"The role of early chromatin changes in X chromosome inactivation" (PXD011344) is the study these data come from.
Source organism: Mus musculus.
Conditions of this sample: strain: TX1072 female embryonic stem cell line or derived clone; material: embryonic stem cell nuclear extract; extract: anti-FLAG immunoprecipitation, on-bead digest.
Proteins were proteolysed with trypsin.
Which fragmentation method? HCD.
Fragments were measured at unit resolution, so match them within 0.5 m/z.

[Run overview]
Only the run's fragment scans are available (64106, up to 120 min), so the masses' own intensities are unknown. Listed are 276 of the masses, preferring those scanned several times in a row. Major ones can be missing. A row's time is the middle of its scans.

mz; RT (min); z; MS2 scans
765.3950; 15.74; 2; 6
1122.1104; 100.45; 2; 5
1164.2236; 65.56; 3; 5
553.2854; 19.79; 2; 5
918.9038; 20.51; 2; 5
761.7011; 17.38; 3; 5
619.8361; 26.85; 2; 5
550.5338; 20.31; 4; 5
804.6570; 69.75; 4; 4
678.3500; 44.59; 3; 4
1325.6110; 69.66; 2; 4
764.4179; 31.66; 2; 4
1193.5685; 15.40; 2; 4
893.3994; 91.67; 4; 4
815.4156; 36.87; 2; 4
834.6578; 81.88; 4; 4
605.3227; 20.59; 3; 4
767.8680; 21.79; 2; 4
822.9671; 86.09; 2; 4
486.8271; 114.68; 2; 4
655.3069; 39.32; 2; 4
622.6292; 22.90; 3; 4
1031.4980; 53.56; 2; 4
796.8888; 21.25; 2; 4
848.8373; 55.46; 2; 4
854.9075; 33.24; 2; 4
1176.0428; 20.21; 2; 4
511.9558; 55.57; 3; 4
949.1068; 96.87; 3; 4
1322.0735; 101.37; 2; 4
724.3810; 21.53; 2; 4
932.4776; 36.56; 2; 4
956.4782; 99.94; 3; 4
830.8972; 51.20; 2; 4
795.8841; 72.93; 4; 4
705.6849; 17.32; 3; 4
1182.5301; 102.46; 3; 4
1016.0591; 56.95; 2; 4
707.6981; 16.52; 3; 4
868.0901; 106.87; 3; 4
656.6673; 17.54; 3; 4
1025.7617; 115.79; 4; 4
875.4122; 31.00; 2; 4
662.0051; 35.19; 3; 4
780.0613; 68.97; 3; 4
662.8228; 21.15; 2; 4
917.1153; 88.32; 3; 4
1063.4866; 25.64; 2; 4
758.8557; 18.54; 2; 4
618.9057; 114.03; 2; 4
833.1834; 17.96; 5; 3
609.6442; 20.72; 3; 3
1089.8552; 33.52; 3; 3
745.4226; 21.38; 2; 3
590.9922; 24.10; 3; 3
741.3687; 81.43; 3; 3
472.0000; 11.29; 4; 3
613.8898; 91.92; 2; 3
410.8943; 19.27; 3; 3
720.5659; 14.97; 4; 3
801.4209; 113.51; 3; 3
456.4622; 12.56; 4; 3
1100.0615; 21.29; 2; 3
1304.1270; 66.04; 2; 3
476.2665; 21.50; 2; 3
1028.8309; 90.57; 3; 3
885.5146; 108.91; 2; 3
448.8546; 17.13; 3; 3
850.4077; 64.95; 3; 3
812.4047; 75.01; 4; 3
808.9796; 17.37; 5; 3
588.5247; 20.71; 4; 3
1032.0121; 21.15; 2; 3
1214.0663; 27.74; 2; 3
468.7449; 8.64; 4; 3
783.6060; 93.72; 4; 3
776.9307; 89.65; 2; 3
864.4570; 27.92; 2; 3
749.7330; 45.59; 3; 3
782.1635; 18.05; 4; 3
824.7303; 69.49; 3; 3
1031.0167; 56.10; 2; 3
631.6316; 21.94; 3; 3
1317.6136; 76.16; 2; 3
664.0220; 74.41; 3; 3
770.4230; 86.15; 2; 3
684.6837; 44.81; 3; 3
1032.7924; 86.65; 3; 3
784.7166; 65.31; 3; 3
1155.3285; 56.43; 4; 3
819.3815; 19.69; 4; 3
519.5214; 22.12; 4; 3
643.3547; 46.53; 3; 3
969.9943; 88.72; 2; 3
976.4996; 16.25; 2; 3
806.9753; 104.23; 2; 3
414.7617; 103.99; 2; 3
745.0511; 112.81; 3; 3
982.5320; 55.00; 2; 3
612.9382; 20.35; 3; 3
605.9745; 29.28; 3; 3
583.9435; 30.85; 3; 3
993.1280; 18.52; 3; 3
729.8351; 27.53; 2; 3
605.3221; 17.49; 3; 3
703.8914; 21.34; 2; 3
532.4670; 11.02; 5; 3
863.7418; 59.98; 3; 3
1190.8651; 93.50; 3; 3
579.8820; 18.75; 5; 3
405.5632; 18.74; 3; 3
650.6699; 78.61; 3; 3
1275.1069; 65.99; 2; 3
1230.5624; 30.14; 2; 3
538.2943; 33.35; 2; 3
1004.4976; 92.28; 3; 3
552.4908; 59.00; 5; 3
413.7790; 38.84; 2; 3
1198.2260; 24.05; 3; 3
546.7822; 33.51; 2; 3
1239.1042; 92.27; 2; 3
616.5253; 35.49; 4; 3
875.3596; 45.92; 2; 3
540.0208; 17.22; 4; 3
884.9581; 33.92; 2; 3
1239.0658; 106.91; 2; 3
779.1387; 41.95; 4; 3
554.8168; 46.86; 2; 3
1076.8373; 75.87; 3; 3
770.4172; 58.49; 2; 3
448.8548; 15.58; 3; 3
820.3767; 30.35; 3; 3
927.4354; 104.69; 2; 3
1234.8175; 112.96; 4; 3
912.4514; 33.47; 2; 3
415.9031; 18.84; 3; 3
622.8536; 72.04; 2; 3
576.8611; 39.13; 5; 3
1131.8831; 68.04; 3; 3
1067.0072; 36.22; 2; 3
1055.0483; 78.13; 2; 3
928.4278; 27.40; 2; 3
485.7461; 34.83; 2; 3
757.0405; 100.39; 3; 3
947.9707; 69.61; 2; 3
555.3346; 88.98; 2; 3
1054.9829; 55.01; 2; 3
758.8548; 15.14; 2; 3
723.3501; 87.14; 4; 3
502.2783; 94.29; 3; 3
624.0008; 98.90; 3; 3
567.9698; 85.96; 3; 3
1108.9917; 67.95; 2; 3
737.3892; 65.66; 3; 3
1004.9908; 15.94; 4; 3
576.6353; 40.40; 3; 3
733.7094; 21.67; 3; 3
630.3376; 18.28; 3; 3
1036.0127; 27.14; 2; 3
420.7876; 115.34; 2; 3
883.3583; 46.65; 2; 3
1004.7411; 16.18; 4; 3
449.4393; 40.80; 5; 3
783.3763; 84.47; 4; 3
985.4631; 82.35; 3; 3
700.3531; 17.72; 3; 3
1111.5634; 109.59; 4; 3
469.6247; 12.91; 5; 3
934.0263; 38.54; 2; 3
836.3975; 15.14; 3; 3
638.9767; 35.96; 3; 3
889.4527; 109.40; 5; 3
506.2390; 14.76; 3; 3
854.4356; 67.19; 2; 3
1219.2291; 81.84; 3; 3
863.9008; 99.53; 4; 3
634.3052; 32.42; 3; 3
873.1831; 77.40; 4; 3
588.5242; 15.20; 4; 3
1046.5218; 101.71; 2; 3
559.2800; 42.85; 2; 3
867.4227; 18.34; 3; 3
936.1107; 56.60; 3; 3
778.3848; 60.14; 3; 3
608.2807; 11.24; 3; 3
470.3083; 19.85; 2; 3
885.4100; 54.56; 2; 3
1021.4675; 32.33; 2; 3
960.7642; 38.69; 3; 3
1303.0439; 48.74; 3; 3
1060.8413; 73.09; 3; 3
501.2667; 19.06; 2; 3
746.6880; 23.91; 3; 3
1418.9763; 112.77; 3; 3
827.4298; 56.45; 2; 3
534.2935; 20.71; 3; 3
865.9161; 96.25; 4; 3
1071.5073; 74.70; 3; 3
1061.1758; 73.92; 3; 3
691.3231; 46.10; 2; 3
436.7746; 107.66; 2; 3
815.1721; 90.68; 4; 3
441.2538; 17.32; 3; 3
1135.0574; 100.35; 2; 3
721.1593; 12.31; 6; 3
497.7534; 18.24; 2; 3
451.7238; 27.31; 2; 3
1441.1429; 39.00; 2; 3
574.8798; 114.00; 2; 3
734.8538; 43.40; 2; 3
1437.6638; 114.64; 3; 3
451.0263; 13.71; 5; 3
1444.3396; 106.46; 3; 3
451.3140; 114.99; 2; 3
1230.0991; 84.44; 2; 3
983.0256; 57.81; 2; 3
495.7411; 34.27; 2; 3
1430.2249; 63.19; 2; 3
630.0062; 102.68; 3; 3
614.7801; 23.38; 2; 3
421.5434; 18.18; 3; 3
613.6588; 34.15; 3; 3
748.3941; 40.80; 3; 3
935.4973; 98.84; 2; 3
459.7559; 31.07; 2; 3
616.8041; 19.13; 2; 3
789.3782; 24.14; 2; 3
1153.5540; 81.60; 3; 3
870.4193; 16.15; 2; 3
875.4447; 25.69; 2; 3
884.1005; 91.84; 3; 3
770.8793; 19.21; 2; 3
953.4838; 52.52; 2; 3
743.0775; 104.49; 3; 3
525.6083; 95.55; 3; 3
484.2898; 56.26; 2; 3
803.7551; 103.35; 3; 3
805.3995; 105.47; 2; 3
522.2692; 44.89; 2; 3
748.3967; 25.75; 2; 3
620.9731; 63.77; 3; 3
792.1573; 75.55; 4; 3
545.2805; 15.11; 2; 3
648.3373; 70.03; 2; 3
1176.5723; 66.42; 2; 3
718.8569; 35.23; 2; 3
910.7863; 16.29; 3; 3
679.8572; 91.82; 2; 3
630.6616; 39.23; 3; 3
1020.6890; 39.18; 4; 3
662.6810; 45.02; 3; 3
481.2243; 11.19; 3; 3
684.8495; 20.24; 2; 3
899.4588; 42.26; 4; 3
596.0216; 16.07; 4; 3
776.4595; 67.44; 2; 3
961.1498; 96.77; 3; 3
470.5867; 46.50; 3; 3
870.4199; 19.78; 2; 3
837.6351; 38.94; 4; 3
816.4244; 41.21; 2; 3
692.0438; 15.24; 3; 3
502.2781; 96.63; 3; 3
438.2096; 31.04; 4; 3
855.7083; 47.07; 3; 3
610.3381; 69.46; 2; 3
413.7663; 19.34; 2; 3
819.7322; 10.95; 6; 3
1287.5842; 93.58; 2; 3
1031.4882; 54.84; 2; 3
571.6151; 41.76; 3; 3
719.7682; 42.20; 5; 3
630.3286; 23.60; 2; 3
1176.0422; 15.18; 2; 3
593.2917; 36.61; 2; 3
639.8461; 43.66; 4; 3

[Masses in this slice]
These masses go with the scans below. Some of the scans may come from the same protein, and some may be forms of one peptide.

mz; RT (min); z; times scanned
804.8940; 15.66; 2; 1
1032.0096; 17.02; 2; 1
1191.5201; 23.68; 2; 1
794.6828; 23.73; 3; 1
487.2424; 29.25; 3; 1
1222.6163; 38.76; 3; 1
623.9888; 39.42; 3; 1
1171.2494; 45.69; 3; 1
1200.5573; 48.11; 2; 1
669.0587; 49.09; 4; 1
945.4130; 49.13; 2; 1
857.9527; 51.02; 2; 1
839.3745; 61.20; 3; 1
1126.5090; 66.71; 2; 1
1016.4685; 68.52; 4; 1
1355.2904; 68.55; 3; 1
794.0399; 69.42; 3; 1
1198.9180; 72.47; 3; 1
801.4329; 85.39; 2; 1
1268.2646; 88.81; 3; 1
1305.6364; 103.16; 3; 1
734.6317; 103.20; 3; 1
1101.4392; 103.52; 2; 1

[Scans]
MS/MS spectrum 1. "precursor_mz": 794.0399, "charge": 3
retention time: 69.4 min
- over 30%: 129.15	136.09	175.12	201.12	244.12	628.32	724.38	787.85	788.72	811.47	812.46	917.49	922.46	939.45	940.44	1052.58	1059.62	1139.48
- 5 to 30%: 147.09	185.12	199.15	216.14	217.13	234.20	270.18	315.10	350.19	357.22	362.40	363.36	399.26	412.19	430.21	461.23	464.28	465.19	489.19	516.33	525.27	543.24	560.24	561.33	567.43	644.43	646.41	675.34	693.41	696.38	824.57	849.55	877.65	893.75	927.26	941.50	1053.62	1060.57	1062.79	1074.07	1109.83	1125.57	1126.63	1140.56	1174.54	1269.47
Proposed peptides:
* SSSLSVTTDFSESLQSPYTESK: firm
Protein: LIM domain only 7 (Lmo7, E9PYF4)
Peak labels: [(234.20, "y2"), (363.36, "y3"), (464.28, "y4"), (724.38, "y6"), (811.47, "y7"), (939.45, "y8"), (1052.58, "y9"), (1139.48, "y10"), (175.12, "b2"), (561.33, "b6"), (877.65, "b17^2+"), (1074.07, "b20^2+"), (129.15, "y1-18"), (216.14, "y2-18"), (217.13, "y2-17"), (922.46, "y8-17"), (244.12, "b3-18"), (357.22, "b4-18"), (543.24, "b6-18"), (644.43, "b7-18"), (147.09, "y1 or a2"), (136.09, "imm. Y"), (812.46, "y7 M+1"), (940.44, "y8 M+1"), (1053.62, "y9 M+1"), (1140.56, "y10 M+1")]

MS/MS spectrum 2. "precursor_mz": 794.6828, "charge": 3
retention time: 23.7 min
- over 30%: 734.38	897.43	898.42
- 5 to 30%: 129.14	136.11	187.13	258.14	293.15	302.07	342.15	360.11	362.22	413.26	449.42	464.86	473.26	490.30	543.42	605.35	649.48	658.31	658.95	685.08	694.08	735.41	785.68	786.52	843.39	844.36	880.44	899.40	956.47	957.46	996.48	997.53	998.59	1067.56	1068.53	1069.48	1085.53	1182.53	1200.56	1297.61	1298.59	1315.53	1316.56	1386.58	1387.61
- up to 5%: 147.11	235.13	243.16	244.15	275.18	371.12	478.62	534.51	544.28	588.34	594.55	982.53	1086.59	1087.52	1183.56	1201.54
Proposed peptides:
* AGEEDRGQLEDDAVYEDQSQK: firm
Protein: LIM domain only 7 (Lmo7, E9PYF4)
Peak labels: [(147.11, "y1"), (275.18, "y2"), (362.22, "y3"), (490.30, "y4"), (605.35, "y5"), (734.38, "y6"), (897.43, "y7"), (449.42, "y7^2+"), (996.48, "y8"), (1067.56, "y9"), (1297.61, "y11"), (129.14, "b2"), (258.14, "b3"), (843.39, "b8"), (956.47, "b9"), (1085.53, "b10"), (543.42, "b10^2+"), (1200.56, "b11"), (1315.53, "b12"), (1386.58, "b13"), (694.08, "b13^2+"), (473.26, "y4-17"), (588.34, "y5-17"), (1068.53, "b10-17"), (685.08, "b13-18^2+"), (649.48, "y11^2+ or b12-18^2+"), (658.31, "b6 or b12^2+"), (136.11, "imm. Y"), (735.41, "y6 M+1"), (844.36, "b8 M+1"), (898.42, "y7 M+1"), (957.46, "b9 M+1"), (997.53, "y8 M+1"), (1069.48, "b10-17 M+1"), (1086.59, "b10 M+1"), (1201.54, "b11 M+1"), (1316.56, "b12 M+1"), (1387.61, "b13 M+1")]

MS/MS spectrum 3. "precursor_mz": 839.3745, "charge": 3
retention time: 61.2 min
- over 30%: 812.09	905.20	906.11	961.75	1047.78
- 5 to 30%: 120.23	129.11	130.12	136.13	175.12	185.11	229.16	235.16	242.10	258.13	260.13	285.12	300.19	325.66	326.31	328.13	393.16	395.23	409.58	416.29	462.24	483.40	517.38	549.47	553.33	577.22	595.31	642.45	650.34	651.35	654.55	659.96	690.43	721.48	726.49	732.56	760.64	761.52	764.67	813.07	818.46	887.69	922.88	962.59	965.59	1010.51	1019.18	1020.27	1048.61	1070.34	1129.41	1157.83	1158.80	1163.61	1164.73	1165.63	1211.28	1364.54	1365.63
Proposed peptides:
* DSGYGDIWCPDRGEFPAPPGSHR: firm
Protein: LIM domain only 7 (Lmo7, E9PYF4)
Peak labels: [(175.12, "y1"), (553.33, "y5"), (650.34, "y6"), (325.66, "y6^2+"), (721.48, "y7"), (818.46, "y8"), (965.59, "y9"), (483.40, "y9^2+"), (654.55, "y12^2+"), (760.64, "y14^2+"), (812.09, "y15^2+"), (905.20, "y16^2+"), (961.75, "y17^2+"), (1019.18, "y18^2+"), (1047.78, "y19^2+"), (1129.41, "y20^2+"), (1157.83, "y21^2+"), (260.13, "b3"), (595.31, "b6"), (185.11, "b2-18"), (242.10, "b3-18"), (462.24, "b5-18"), (577.22, "b6-18"), (690.43, "b7-18"), (120.23, "imm. F"), (136.13, "imm. Y"), (651.35, "y6 M+1")]

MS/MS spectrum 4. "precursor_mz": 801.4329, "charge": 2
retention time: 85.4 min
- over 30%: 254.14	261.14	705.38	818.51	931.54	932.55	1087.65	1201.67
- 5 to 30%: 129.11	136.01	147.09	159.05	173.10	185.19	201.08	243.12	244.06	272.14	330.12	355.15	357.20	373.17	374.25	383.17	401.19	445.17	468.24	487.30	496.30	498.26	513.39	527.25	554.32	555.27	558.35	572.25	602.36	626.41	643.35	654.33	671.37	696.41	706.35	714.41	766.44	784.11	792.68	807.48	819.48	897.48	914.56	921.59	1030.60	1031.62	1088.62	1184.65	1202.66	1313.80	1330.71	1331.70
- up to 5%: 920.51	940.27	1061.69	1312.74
Proposed peptides:
* ASLENGVLLCDLINK: firm
Protein: LIM domain only 7 (Lmo7, E9PYF4)
Peak labels: [(147.09, "y1"), (261.14, "y2"), (374.25, "y3"), (487.30, "y4"), (602.36, "y5"), (705.38, "y6"), (818.51, "y7"), (931.54, "y8"), (1030.60, "y9"), (1087.65, "y10"), (1201.67, "y11"), (1330.71, "y12"), (159.05, "b2"), (272.14, "b3"), (401.19, "b4"), (572.25, "b6"), (671.37, "b7"), (897.48, "b9"), (129.11, "y1-18"), (243.12, "y2-18"), (357.20, "y3-17"), (914.56, "y8-17"), (1184.65, "y11-17"), (1312.74, "y12-18"), (254.14, "b3-18"), (383.17, "b4-18"), (498.26, "b5-17"), (554.32, "b6-18"), (555.27, "b6-17"), (654.33, "b7-17"), (766.44, "b8-18"), (373.17, "a4"), (643.35, "a7"), (706.35, "y6 M+1"), (819.48, "y7 M+1"), (932.55, "y8 M+1"), (1031.62, "y9 M+1"), (1088.62, "y10 M+1"), (1202.66, "y11 M+1"), (1331.70, "y12 M+1")]

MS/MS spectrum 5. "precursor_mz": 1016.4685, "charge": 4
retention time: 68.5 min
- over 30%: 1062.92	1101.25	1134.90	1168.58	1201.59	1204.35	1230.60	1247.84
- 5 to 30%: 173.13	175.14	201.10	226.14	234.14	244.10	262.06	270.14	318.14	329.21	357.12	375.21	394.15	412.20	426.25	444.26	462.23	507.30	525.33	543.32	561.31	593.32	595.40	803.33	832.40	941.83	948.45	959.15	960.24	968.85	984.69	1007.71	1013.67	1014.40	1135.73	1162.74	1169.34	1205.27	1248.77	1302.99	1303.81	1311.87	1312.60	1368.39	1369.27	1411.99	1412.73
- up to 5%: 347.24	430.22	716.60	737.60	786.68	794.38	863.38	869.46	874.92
Proposed peptides:
* SSSLSVTTDFSESLQSPYTESKEVNGIHEESNPFDSK: firm
Protein: LIM domain only 7 (Lmo7, E9PYF4)
Peak labels: [(234.14, "y2"), (593.32, "y5"), (794.38, "y7"), (595.40, "y10^2+"), (737.60, "y13^2+"), (716.60, "y19^3+"), (1204.35, "y21^2+"), (803.33, "y21^3+"), (1247.84, "y22^2+"), (832.40, "y22^3+"), (1311.87, "y23^2+"), (874.92, "y23^3+"), (1368.39, "y24^2+"), (1411.99, "y25^2+"), (941.83, "y25^3+"), (984.69, "y26^3+"), (1013.67, "y27^3+"), (1062.92, "y28^3+"), (1101.25, "y29^3+"), (1134.90, "y30^3+"), (1168.58, "y31^3+"), (1201.59, "y32^3+"), (1230.60, "y33^3+"), (262.06, "b3"), (375.21, "b4"), (462.23, "b5"), (561.31, "b6"), (1014.40, "y18-18^2+"), (244.10, "b3-18"), (357.12, "b4-18"), (444.26, "b5-18"), (543.32, "b6-18"), (347.24, "a4"), (959.15, "b18^2+ or y17^2+")]

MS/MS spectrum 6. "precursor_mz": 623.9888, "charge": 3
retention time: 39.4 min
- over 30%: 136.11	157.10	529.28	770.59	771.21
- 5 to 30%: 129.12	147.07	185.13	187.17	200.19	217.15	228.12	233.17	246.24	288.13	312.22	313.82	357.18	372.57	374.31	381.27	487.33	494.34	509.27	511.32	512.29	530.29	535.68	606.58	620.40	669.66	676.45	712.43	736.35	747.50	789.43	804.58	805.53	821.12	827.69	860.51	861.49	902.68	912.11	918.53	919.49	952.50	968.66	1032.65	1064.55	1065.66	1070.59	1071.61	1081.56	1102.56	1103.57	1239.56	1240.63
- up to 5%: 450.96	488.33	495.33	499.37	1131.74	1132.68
Proposed peptides:
* KAQSNPYYNGPYLNLK: firm
Protein: LIM domain only 7 (Lmo7, E9PYF4)
Peak labels: [(147.07, "y1"), (374.31, "y3"), (487.33, "y4"), (747.50, "y6"), (804.58, "y7"), (918.53, "y8"), (1081.56, "y9"), (200.19, "b2"), (529.28, "b5"), (313.82, "b6^2+"), (789.43, "b7"), (952.50, "b8"), (129.12, "y1-18"), (357.18, "y3-17"), (450.96, "y8-18^2+"), (1064.55, "y9-17"), (511.32, "b5-18"), (512.29, "b5-17"), (136.11, "imm. Y"), (488.33, "y4 M+1"), (530.29, "b5 M+1"), (805.53, "y7 M+1"), (919.49, "y8 M+1"), (1065.66, "y9-17 M+1")]

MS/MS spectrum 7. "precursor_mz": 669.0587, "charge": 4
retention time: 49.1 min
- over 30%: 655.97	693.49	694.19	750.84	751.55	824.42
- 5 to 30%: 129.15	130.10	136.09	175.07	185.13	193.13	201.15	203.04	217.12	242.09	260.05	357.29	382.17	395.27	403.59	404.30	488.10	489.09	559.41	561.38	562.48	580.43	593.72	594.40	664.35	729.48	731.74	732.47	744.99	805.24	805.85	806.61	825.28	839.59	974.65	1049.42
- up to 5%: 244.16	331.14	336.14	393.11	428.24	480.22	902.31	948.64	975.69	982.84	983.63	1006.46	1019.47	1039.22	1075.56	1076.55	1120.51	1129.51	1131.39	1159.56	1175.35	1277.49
Proposed peptides:
* DSGYGDIWCPDRGEFPAPPGSHRR isolated at M+1: firm
Protein: LIM domain only 7 (Lmo7, E9PYF4)
Peak labels: [(175.07, "y1"), (331.14, "y2"), (403.59, "y7^2+"), (974.65, "y9"), (488.10, "y9^2+"), (561.38, "y10^2+"), (732.47, "y13^2+"), (559.41, "y15^3+"), (593.72, "y16^3+"), (655.97, "y17^3+"), (693.49, "y18^3+"), (750.84, "y20^3+"), (805.24, "y21^3+"), (824.42, "y22^3+"), (203.04, "b2"), (260.05, "b3"), (480.22, "b5"), (594.40, "y5-18"), (185.13, "b2-18"), (242.09, "b3-18"), (1076.55, "b10-18"), (664.35, "prec-18^4+"), (136.09, "imm. Y"), (975.69, "y9 M+1")]

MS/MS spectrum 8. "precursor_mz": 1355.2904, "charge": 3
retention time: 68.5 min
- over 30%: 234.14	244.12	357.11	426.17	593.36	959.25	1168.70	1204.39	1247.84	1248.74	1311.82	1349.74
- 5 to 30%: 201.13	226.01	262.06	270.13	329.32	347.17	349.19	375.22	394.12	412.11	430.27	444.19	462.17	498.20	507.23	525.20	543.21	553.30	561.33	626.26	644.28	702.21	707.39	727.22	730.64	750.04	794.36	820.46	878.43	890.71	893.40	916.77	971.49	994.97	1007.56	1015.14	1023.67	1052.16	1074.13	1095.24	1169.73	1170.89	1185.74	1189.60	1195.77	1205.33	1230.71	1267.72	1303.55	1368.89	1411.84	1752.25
Proposed peptides:
* SSSLSVTTDFSESLQSPYTESKEVN(+0.98)GIHEESNPFDSK: speculative
* SSSLSVTTDFSESLQSPYTESKEVNGIHEESNPFDSK isolated at M+1: speculative
* SSSLSVTTDFSESLQ(+0.98)SPYTESKEVNGIHEESNPFDSK: speculative
Protein: LIM domain only 7 (Lmo7, E9PYF4), if the peptide is right
Peak labels, assuming the first: [(234.14, "y2"), (349.19, "y3"), (593.36, "y5"), (707.39, "y6"), (794.36, "y7"), (1189.60, "y10"), (1204.39, "y21^2+"), (1247.84, "y22^2+"), (1311.82, "y23^2+"), (1368.89, "y24^2+"), (1752.25, "y31^2+"), (1168.70, "y31^3+"), (1230.71, "y33^3+"), (262.06, "b3"), (375.22, "b4"), (462.17, "b5"), (561.33, "b6"), (878.43, "b9"), (959.25, "b18^2+"), (1074.13, "b20^2+"), (1015.14, "y18-18^2+"), (244.12, "b3-18"), (357.11, "b4-18"), (444.19, "b5-18"), (543.21, "b6-18"), (644.28, "b7-18"), (1007.56, "b10-18"), (347.17, "a4"), (1195.77, "y21-18^2+ or y32-18^3+")]

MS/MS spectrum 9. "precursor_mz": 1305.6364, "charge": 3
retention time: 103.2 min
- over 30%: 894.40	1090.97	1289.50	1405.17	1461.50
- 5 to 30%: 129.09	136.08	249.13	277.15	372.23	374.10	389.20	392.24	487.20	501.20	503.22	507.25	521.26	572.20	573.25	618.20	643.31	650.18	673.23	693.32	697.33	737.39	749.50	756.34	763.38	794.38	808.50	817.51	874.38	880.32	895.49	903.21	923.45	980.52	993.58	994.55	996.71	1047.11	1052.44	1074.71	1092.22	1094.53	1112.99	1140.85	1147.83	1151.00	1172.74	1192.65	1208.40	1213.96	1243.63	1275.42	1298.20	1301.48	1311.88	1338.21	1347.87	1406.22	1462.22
Proposed peptides:
* YLDEELMVLNSNSISLTSREPVAATWEATWSEGSK isolated at M+1: fair
* YLDEELMVLN(+0.98)SNSISLTSREPVAATWEATWSEGSK: speculative
A deamidated peptide is hard to tell from a heavier isotope of the unmodified one.
Protein: LIM domain only 7 (Lmo7, E9PYF4)
Peak labels, assuming the first: [(507.25, "y5"), (693.32, "y6"), (794.38, "y7"), (1047.11, "y19^2+"), (1347.87, "y25^2+"), (1405.17, "y26^2+"), (1461.50, "y27^2+"), (277.15, "b2"), (392.24, "b3"), (521.26, "b4"), (650.18, "b5"), (763.38, "b6"), (894.40, "b7"), (993.58, "b8"), (129.09, "y1-18"), (374.10, "b3-18"), (503.22, "b4-18"), (1289.50, "b11-18"), (1074.71, "b19-18^2+"), (249.13, "a2"), (996.71, "y18^2+ or b18-18^2+"), (136.08, "imm. Y"), (895.49, "b7 M+1")]

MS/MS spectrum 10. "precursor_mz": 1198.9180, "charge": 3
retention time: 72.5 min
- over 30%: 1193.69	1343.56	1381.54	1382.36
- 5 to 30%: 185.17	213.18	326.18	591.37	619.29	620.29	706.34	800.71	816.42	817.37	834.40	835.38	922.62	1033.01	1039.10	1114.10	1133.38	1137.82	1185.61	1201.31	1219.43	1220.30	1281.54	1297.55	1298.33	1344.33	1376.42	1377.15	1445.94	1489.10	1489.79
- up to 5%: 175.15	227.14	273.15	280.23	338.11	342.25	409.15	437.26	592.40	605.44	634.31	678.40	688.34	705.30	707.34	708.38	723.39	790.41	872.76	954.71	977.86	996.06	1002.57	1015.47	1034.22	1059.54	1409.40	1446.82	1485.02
Proposed peptides:
* (-17.03)-QSPWHSQPAGVYASSSVQDFSRPPPQLLSTSNR: good
Protein: LIM domain only 7 (Lmo7, E9PYF4)
Peak labels: [(175.15, "y1"), (790.41, "y7"), (605.44, "y11^2+"), (800.71, "y14^2+"), (1137.82, "y21^2+"), (1219.43, "y22^2+"), (1297.55, "y24^2+"), (1381.54, "y26^2+"), (1489.10, "y28^2+"), (1133.38, "y31^3+"), (619.29, "b5"), (706.34, "b6"), (834.40, "b7"), (1002.57, "b9"), (1059.54, "b10"), (1193.69, "b22^2+"), (688.34, "b6-18"), (816.42, "b7-18"), (591.37, "a5"), (620.29, "b5 M+1"), (707.34, "b6 M+1"), (835.38, "b7 M+1")]

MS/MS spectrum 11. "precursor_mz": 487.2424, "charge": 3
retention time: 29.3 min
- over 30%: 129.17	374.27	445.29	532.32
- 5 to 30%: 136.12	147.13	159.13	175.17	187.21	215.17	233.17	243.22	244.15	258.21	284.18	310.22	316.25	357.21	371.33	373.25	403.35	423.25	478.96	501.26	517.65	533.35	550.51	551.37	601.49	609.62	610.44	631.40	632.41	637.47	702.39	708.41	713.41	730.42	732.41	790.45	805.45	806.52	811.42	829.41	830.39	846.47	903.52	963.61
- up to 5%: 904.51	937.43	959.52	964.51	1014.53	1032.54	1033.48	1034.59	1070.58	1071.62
Proposed peptides:
* GADQEIGSAVSAAQR: firm
Protein: Translation initiation factor eIF2B subunit delta (Eif2b4, Q61749)
Peak labels: [(175.17, "y1"), (374.27, "y3"), (445.29, "y4"), (532.32, "y5"), (631.40, "y6"), (316.25, "y6^2+"), (702.39, "y7"), (846.47, "y9"), (959.52, "y10"), (129.17, "b2"), (244.15, "b3"), (501.26, "b5"), (829.41, "b9"), (357.21, "y3-17"), (811.42, "b9-18"), (533.35, "y5 M+1"), (632.41, "y6 M+1"), (830.39, "b9 M+1")]

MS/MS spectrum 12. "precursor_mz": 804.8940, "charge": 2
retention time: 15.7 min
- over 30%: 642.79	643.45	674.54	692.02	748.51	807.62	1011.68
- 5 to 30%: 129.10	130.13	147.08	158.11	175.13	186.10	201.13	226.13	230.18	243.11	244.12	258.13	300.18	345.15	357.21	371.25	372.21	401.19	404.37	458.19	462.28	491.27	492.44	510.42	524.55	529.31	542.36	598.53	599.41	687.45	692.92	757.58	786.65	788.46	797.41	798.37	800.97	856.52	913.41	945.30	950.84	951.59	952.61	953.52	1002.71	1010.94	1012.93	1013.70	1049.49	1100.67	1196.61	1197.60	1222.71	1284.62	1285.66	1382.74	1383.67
Proposed peptides: no peptide assigned

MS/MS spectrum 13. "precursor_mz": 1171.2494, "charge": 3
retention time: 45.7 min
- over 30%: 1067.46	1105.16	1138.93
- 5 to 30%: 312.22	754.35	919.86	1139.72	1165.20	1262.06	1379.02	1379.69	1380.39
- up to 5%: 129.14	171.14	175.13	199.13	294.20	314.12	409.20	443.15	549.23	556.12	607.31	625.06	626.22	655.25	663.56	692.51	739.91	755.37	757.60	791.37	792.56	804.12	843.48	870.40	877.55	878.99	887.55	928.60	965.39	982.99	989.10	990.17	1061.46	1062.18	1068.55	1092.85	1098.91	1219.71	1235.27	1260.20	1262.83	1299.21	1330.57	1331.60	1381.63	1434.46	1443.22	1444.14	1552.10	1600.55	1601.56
Proposed peptides:
* TPLPSEEPHQASLSSTLQRPSSLSSQQSWSTR isolated at M+2: tentative
* TPLPSEEPHQASLSSTLQRPSSLSSQ(+0.98)QSWSTR isolated at M+1: speculative
* TPLPSEEPHQASLSSTLQRPSSLSSQQ(+0.98)SWSTR isolated at M+1: speculative
A deamidated peptide is hard to tell from a heavier isotope of the unmodified one.
Protein: LIM domain only 7 (Lmo7, E9PYF4)
Peak labels, assuming the first: [(175.13, "y1"), (1062.18, "y19^2+"), (1262.06, "y23^2+"), (1330.57, "y24^2+"), (1379.02, "y25^2+"), (199.13, "b2"), (312.22, "b3"), (754.35, "b7"), (171.14, "a2"), (755.37, "b7 M+1")]

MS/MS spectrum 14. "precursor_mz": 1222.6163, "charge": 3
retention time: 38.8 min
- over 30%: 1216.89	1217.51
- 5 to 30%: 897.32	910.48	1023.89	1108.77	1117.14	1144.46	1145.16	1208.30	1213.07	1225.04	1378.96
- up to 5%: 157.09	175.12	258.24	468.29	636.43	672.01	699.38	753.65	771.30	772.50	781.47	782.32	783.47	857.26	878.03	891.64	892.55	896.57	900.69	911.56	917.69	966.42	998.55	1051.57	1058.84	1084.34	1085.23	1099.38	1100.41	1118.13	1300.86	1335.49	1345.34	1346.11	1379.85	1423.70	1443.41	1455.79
Proposed peptides:
* RTPLPSEEPHQASLSSTLQRPSSLSSQQSWSTR: good
Protein: LIM domain only 7 (Lmo7, E9PYF4)
Peak labels: [(175.12, "y1"), (781.47, "b7"), (910.48, "b8"), (1144.46, "b10"), (1108.77, "b20^2+"), (896.57, "b25^3+"), (1378.96, "y25^2+ or b26-18^2+"), (1216.89, "prec-18^3+"), (782.32, "b7 M+1"), (911.56, "b8 M+1")]

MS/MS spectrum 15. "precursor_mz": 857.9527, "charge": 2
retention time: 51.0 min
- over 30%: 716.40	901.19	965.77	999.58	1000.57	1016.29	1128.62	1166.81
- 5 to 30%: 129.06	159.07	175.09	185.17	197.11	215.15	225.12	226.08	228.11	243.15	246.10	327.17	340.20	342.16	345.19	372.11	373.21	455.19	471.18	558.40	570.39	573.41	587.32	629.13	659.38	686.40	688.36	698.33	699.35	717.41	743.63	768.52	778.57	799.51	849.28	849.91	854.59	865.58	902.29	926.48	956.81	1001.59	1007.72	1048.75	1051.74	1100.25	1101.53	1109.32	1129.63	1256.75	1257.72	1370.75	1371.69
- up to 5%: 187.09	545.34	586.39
Proposed peptides:
* SASVNKEPICLPGIMR: firm
Protein: LIM domain only 7 (Lmo7, E9PYF4)
Peak labels: [(175.09, "y1"), (573.41, "y5"), (686.40, "y6"), (999.58, "y9"), (1128.62, "y10"), (1256.75, "y11"), (1370.75, "y12"), (159.07, "b2"), (246.10, "b3"), (345.19, "b4"), (587.32, "b6"), (716.40, "b7"), (926.48, "b9"), (228.11, "b3-18"), (327.17, "b4-18"), (570.39, "b6-17"), (698.33, "b7-18"), (688.36, "a7"), (849.28, "prec-18^2+"), (717.41, "b7 M+1"), (1000.57, "y9 M+1"), (1129.63, "y10 M+1")]

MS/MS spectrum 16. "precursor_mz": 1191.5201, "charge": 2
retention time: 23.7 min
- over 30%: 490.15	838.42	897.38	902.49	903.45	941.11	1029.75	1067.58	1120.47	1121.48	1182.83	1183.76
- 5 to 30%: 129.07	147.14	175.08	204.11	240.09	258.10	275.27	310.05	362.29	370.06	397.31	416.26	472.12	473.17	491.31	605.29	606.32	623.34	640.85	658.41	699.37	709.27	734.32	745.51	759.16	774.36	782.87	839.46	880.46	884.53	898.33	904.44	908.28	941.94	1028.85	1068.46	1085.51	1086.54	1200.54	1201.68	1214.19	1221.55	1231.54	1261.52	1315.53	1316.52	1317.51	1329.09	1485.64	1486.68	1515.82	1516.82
Same neutral mass as scan 2, at another charge and at about the same time. Shared peaks include scan 2's y1, y2, y3, y4, y5, y6, y7 and y9.
Proposed peptides:
* AGEEDRGQLEDDAVYEDQSQK: firm
Protein: LIM domain only 7 (Lmo7, E9PYF4)
Peak labels: [(147.14, "y1"), (275.27, "y2"), (362.29, "y3"), (490.15, "y4"), (605.29, "y5"), (734.32, "y6"), (897.38, "y7"), (1067.58, "y9"), (941.11, "y16^2+"), (129.07, "b2"), (258.10, "b3"), (1085.51, "b10"), (1200.54, "b11"), (1315.53, "b12"), (1485.64, "b14"), (473.17, "y4-17"), (240.09, "b3-18"), (370.06, "b4-17"), (658.41, "b6 or b12^2+"), (880.46, "y7-17 or b16-18^2+"), (1182.83, "prec-18^2+"), (491.31, "y4 M+1"), (606.32, "y5 M+1"), (898.33, "y7 M+1"), (1316.52, "b12 M+1")]

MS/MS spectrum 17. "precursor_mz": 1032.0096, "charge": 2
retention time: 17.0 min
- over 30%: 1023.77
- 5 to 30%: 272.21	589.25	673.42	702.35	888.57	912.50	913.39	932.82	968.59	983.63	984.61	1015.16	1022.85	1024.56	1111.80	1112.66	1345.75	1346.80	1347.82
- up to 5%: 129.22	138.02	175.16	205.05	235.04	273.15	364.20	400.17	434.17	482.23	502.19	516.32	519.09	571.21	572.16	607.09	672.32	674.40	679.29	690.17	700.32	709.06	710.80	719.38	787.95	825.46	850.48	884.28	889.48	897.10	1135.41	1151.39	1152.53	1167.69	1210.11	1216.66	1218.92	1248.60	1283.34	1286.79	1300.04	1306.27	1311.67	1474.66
Proposed peptides:
* QASGSSAEPHQAPLLSTEPR: firm
Protein: LIM domain only 7 (Lmo7, E9PYF4)
Peak labels: [(175.16, "y1"), (272.21, "y2"), (502.19, "y4"), (702.35, "y6"), (912.50, "y8"), (983.63, "y9"), (1345.75, "y12"), (673.42, "y12^2+"), (932.82, "y18^2+"), (1151.39, "b12"), (1248.60, "b13"), (572.16, "b7-17"), (700.32, "b8-18"), (1022.85, "prec-18^2+"), (913.39, "y8 M+1"), (1346.80, "y12 M+1")]

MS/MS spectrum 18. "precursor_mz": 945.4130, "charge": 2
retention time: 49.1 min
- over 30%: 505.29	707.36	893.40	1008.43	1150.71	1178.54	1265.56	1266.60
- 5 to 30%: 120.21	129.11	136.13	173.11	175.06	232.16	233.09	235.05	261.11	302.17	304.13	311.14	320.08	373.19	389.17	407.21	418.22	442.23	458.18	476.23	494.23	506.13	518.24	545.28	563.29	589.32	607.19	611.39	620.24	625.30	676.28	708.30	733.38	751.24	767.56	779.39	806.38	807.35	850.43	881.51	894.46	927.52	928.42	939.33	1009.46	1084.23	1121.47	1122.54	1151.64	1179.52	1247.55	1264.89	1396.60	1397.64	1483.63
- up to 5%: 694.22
Proposed peptides:
* ATFSSMSGLDSVSDSGEGR: firm
Protein: LIM domain only 7 (Lmo7, E9PYF4)
Peak labels: [(175.06, "y1"), (232.16, "y2"), (418.22, "y4"), (505.29, "y5"), (620.24, "y6"), (707.36, "y7"), (806.38, "y8"), (893.40, "y9"), (1008.43, "y10"), (1121.47, "y11"), (1178.54, "y12"), (1265.56, "y13"), (1396.60, "y14"), (1483.63, "y15"), (173.11, "b2"), (320.08, "b3"), (407.21, "b4"), (494.23, "b5"), (625.30, "b6"), (1247.55, "y13-18"), (733.38, "y15-18^2+"), (850.43, "y17-18^2+"), (302.17, "b3-18"), (389.17, "b4-18"), (476.23, "b5-18"), (607.19, "b6-18"), (694.22, "b7-18"), (751.24, "b8-18"), (120.21, "imm. F"), (506.13, "y5 M+1"), (708.30, "y7 M+1"), (807.35, "y8 M+1"), (894.46, "y9 M+1"), (1009.46, "y10 M+1"), (1122.54, "y11 M+1"), (1179.52, "y12 M+1"), (1266.60, "y13 M+1"), (1397.64, "y14 M+1")]

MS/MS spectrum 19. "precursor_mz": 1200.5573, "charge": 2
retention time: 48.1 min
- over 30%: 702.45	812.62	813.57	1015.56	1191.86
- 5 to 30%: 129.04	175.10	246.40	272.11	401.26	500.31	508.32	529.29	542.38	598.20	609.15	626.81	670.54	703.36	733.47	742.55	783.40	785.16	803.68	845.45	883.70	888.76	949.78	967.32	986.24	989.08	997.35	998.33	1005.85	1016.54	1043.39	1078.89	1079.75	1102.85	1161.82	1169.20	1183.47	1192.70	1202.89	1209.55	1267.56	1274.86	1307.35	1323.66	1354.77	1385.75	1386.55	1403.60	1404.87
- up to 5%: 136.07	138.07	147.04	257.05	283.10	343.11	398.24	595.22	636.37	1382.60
Relative to scan 18, this peptide measures about 510.29 Da heavier. Recurring here: scan 18's y1. Moved by the same mass: that scan's y2 to 742.55 (y7 here), y5 to 1015.56 (y10 here), y9 to 1403.60 (y14 here).
Proposed peptides:
* ATFSSMSGLDSVSDSGEGRGSPLR: good
Protein: LIM domain only 7 (Lmo7, E9PYF4)
Peak labels: [(175.10, "y1"), (529.29, "y5"), (742.55, "y7"), (1015.56, "y10"), (1403.60, "y14"), (702.45, "y14^2+"), (888.76, "y18^2+"), (997.35, "b10"), (1183.47, "b12"), (1385.75, "b14 or y14-18"), (1191.86, "prec-18^2+"), (1016.54, "y10 M+1")]

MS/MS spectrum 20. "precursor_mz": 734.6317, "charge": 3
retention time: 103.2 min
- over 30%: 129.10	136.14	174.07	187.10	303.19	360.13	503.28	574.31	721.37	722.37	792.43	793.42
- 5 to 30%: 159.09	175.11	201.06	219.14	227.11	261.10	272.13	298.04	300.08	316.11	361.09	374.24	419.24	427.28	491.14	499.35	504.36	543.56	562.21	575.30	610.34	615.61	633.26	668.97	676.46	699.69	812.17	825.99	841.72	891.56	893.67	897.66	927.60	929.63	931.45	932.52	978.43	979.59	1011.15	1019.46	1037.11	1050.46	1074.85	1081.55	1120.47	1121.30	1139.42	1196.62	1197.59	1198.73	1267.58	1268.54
Proposed peptides:
* (+42.01)-MEGMEDAEADCSVAFAEAQR: firm
Protein: LIM domain only 7 (Lmo7, E9PYF4)
Peak labels: [(175.11, "y1"), (303.19, "y2"), (374.24, "y3"), (503.28, "y4"), (574.31, "y5"), (721.37, "y6"), (792.43, "y7"), (891.56, "y8"), (978.43, "y9"), (1081.55, "y10"), (1196.62, "y11"), (1267.58, "y12"), (174.07, "b1"), (360.13, "b3"), (491.14, "b4"), (1121.30, "b10"), (575.30, "y5 M+1"), (722.37, "y6 M+1"), (793.42, "y7 M+1"), (1197.59, "y11 M+1"), (1268.54, "y12 M+1")]

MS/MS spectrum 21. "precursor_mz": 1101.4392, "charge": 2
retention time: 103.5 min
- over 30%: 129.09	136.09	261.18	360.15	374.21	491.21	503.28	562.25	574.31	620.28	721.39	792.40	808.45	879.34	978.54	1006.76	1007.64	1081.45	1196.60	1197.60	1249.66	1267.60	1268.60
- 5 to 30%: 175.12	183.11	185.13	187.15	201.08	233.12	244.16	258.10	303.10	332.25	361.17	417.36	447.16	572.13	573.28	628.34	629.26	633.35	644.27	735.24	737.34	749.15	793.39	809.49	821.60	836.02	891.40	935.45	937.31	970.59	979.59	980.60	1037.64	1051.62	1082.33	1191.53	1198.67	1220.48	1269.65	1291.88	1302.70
Same neutral mass as scan 20, in a different charge state and at about the same time. Recurring here: scan 20's y5, y6, y7, y8, y9, y10, y11 and y12.
Proposed peptides:
* (+42.01)-MEGMEDAEADCSVAFAEAQR: firm
Protein: LIM domain only 7 (Lmo7, E9PYF4)
Peak labels: [(175.12, "y1"), (374.21, "y3"), (503.28, "y4"), (574.31, "y5"), (721.39, "y6"), (792.40, "y7"), (891.40, "y8"), (978.54, "y9"), (1081.45, "y10"), (1196.60, "y11"), (1267.60, "y12"), (303.10, "b2"), (360.15, "b3"), (491.21, "b4"), (620.28, "b5"), (735.24, "b6"), (935.45, "b8"), (332.25, "a3"), (361.17, "b3 M+1"), (793.39, "y7 M+1"), (979.59, "y9 M+1"), (1082.33, "y10 M+1"), (1197.60, "y11 M+1"), (1268.60, "y12 M+1")]

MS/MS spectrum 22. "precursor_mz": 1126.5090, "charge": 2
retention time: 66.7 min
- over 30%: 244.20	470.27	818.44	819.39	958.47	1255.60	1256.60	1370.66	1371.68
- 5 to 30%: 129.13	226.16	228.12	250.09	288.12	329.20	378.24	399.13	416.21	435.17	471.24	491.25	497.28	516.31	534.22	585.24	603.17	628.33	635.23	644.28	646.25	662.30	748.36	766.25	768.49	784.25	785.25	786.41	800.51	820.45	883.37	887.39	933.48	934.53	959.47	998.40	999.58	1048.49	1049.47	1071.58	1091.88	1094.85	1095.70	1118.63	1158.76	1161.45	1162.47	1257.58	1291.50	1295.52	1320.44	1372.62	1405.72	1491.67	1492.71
Proposed peptides:
* VQTDAFVSNELDDPDDLQCK: firm
Protein: Translation initiation factor eIF2B subunit delta (Eif2b4, Q61749)
Peak labels: [(250.09, "y2"), (378.24, "y3"), (491.25, "y4"), (818.44, "y7"), (933.48, "y8"), (1048.49, "y9"), (1161.45, "y10"), (1491.67, "y13"), (228.12, "b2"), (329.20, "b3"), (662.30, "b6"), (129.13, "y1-18"), (497.28, "b5-18"), (644.28, "b6-18"), (416.21, "a4"), (1049.47, "y9 M+1"), (1162.47, "y10 M+1")]

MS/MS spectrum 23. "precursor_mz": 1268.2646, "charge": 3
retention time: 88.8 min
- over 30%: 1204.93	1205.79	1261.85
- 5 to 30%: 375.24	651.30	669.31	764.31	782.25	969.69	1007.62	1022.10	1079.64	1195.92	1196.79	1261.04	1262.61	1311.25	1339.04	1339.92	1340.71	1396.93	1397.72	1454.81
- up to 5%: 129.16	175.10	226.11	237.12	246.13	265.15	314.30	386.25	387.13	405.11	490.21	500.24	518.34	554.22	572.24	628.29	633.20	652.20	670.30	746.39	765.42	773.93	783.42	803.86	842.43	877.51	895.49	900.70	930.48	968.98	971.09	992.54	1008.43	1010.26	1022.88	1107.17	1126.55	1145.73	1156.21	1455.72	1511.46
Proposed peptides:
* TYSSDDILDDGVLPPTVTLSETSYQSERLEDEAR isolated at M+1: tentative
* TYSSDDILDDGVLPPTVTLSETSYQ(+0.98)SERLEDEAR: speculative
A deamidated peptide is hard to tell from a heavier isotope of the unmodified one.
Protein: LIM domain only 7 (Lmo7, E9PYF4), if the peptide is right
Peak labels, assuming the first: [(175.10, "y1"), (246.13, "y2"), (375.24, "y3"), (490.21, "y4"), (1156.21, "y20^2+"), (1204.93, "y21^2+"), (1261.04, "y22^2+"), (1396.93, "y25^2+"), (265.15, "b2"), (554.22, "b5"), (669.31, "b6"), (782.25, "b7"), (895.49, "b8"), (651.30, "b6-18"), (764.31, "b7-18"), (877.51, "b8-18"), (992.54, "b9-18"), (237.12, "a2"), (652.20, "b6-18 M+1"), (670.30, "b6 M+1"), (765.42, "b7-18 M+1"), (783.42, "b7 M+1")]

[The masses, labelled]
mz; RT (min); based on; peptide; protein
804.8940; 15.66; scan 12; unknown; -
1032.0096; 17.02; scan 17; QASGSSAEPHQAPLLSTEPR; Lmo7
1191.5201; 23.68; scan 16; AGEEDRGQLEDDAVYEDQSQK; Lmo7
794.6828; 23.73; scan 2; AGEEDRGQLEDDAVYEDQSQK; Lmo7
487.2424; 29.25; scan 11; GADQEIGSAVSAAQR; Eif2b4
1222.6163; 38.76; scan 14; RTPLPSEEPHQASLSSTLQRPSSLSSQQSWSTR; Lmo7
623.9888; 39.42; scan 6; KAQSNPYYNGPYLNLK; Lmo7
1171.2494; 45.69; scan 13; TPLPSEEPHQASLSSTLQRPSSLSSQQSWSTR isolated at M+2 (uncertain); Lmo7
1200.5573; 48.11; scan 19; ATFSSMSGLDSVSDSGEGRGSPLR; Lmo7
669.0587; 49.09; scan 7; DSGYGDIWCPDRGEFPAPPGSHRR isolated at M+1; Lmo7
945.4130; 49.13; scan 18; ATFSSMSGLDSVSDSGEGR; Lmo7
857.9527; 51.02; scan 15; SASVNKEPICLPGIMR; Lmo7
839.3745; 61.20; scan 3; DSGYGDIWCPDRGEFPAPPGSHR; Lmo7
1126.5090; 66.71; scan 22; VQTDAFVSNELDDPDDLQCK; Eif2b4
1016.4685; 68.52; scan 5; SSSLSVTTDFSESLQSPYTESKEVNGIHEESNPFDSK; Lmo7
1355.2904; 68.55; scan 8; SSSLSVTTDFSESLQSPYTESKEVN(+0.98)GIHEESNPFDSK (only a guess); Lmo7, if the peptide is right
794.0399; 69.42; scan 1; SSSLSVTTDFSESLQSPYTESK; Lmo7
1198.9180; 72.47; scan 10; (-17.03)-QSPWHSQPAGVYASSSVQDFSRPPPQLLSTSNR; Lmo7
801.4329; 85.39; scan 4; ASLENGVLLCDLINK; Lmo7
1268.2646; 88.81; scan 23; TYSSDDILDDGVLPPTVTLSETSYQSERLEDEAR isolated at M+1 (uncertain); Lmo7, if the peptide is right
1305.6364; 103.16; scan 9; YLDEELMVLNSNSISLTSREPVAATWEATWSEGSK isolated at M+1 (uncertain); Lmo7
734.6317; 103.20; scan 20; (+42.01)-MEGMEDAEADCSVAFAEAQR; Lmo7
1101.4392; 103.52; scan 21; (+42.01)-MEGMEDAEADCSVAFAEAQR; Lmo7

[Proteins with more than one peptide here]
- Scans 1, 2, 3, 4, 5, 6, 7, 9, 10, 13, 14, 15, 16, 17, 18, 19, 20 and 21: 16 peptides of LIM domain only 7 (Lmo7, E9PYF4). These scans cover residues 1-20, 37-51, 127-142, 168-191, 829-881, 1000-1023, 1141-1177, 1268-1302, 1311-1331, 1514-1529 and 1547-1579 of its 1699 residues. Scans 8 and 23 may belong here too.
- Scans 11 and 22: 2 peptides of Translation initiation factor eIF2B subunit delta (Eif2b4, Q61749). These scans cover residues 55-69 and 448-467 of its 524 residues.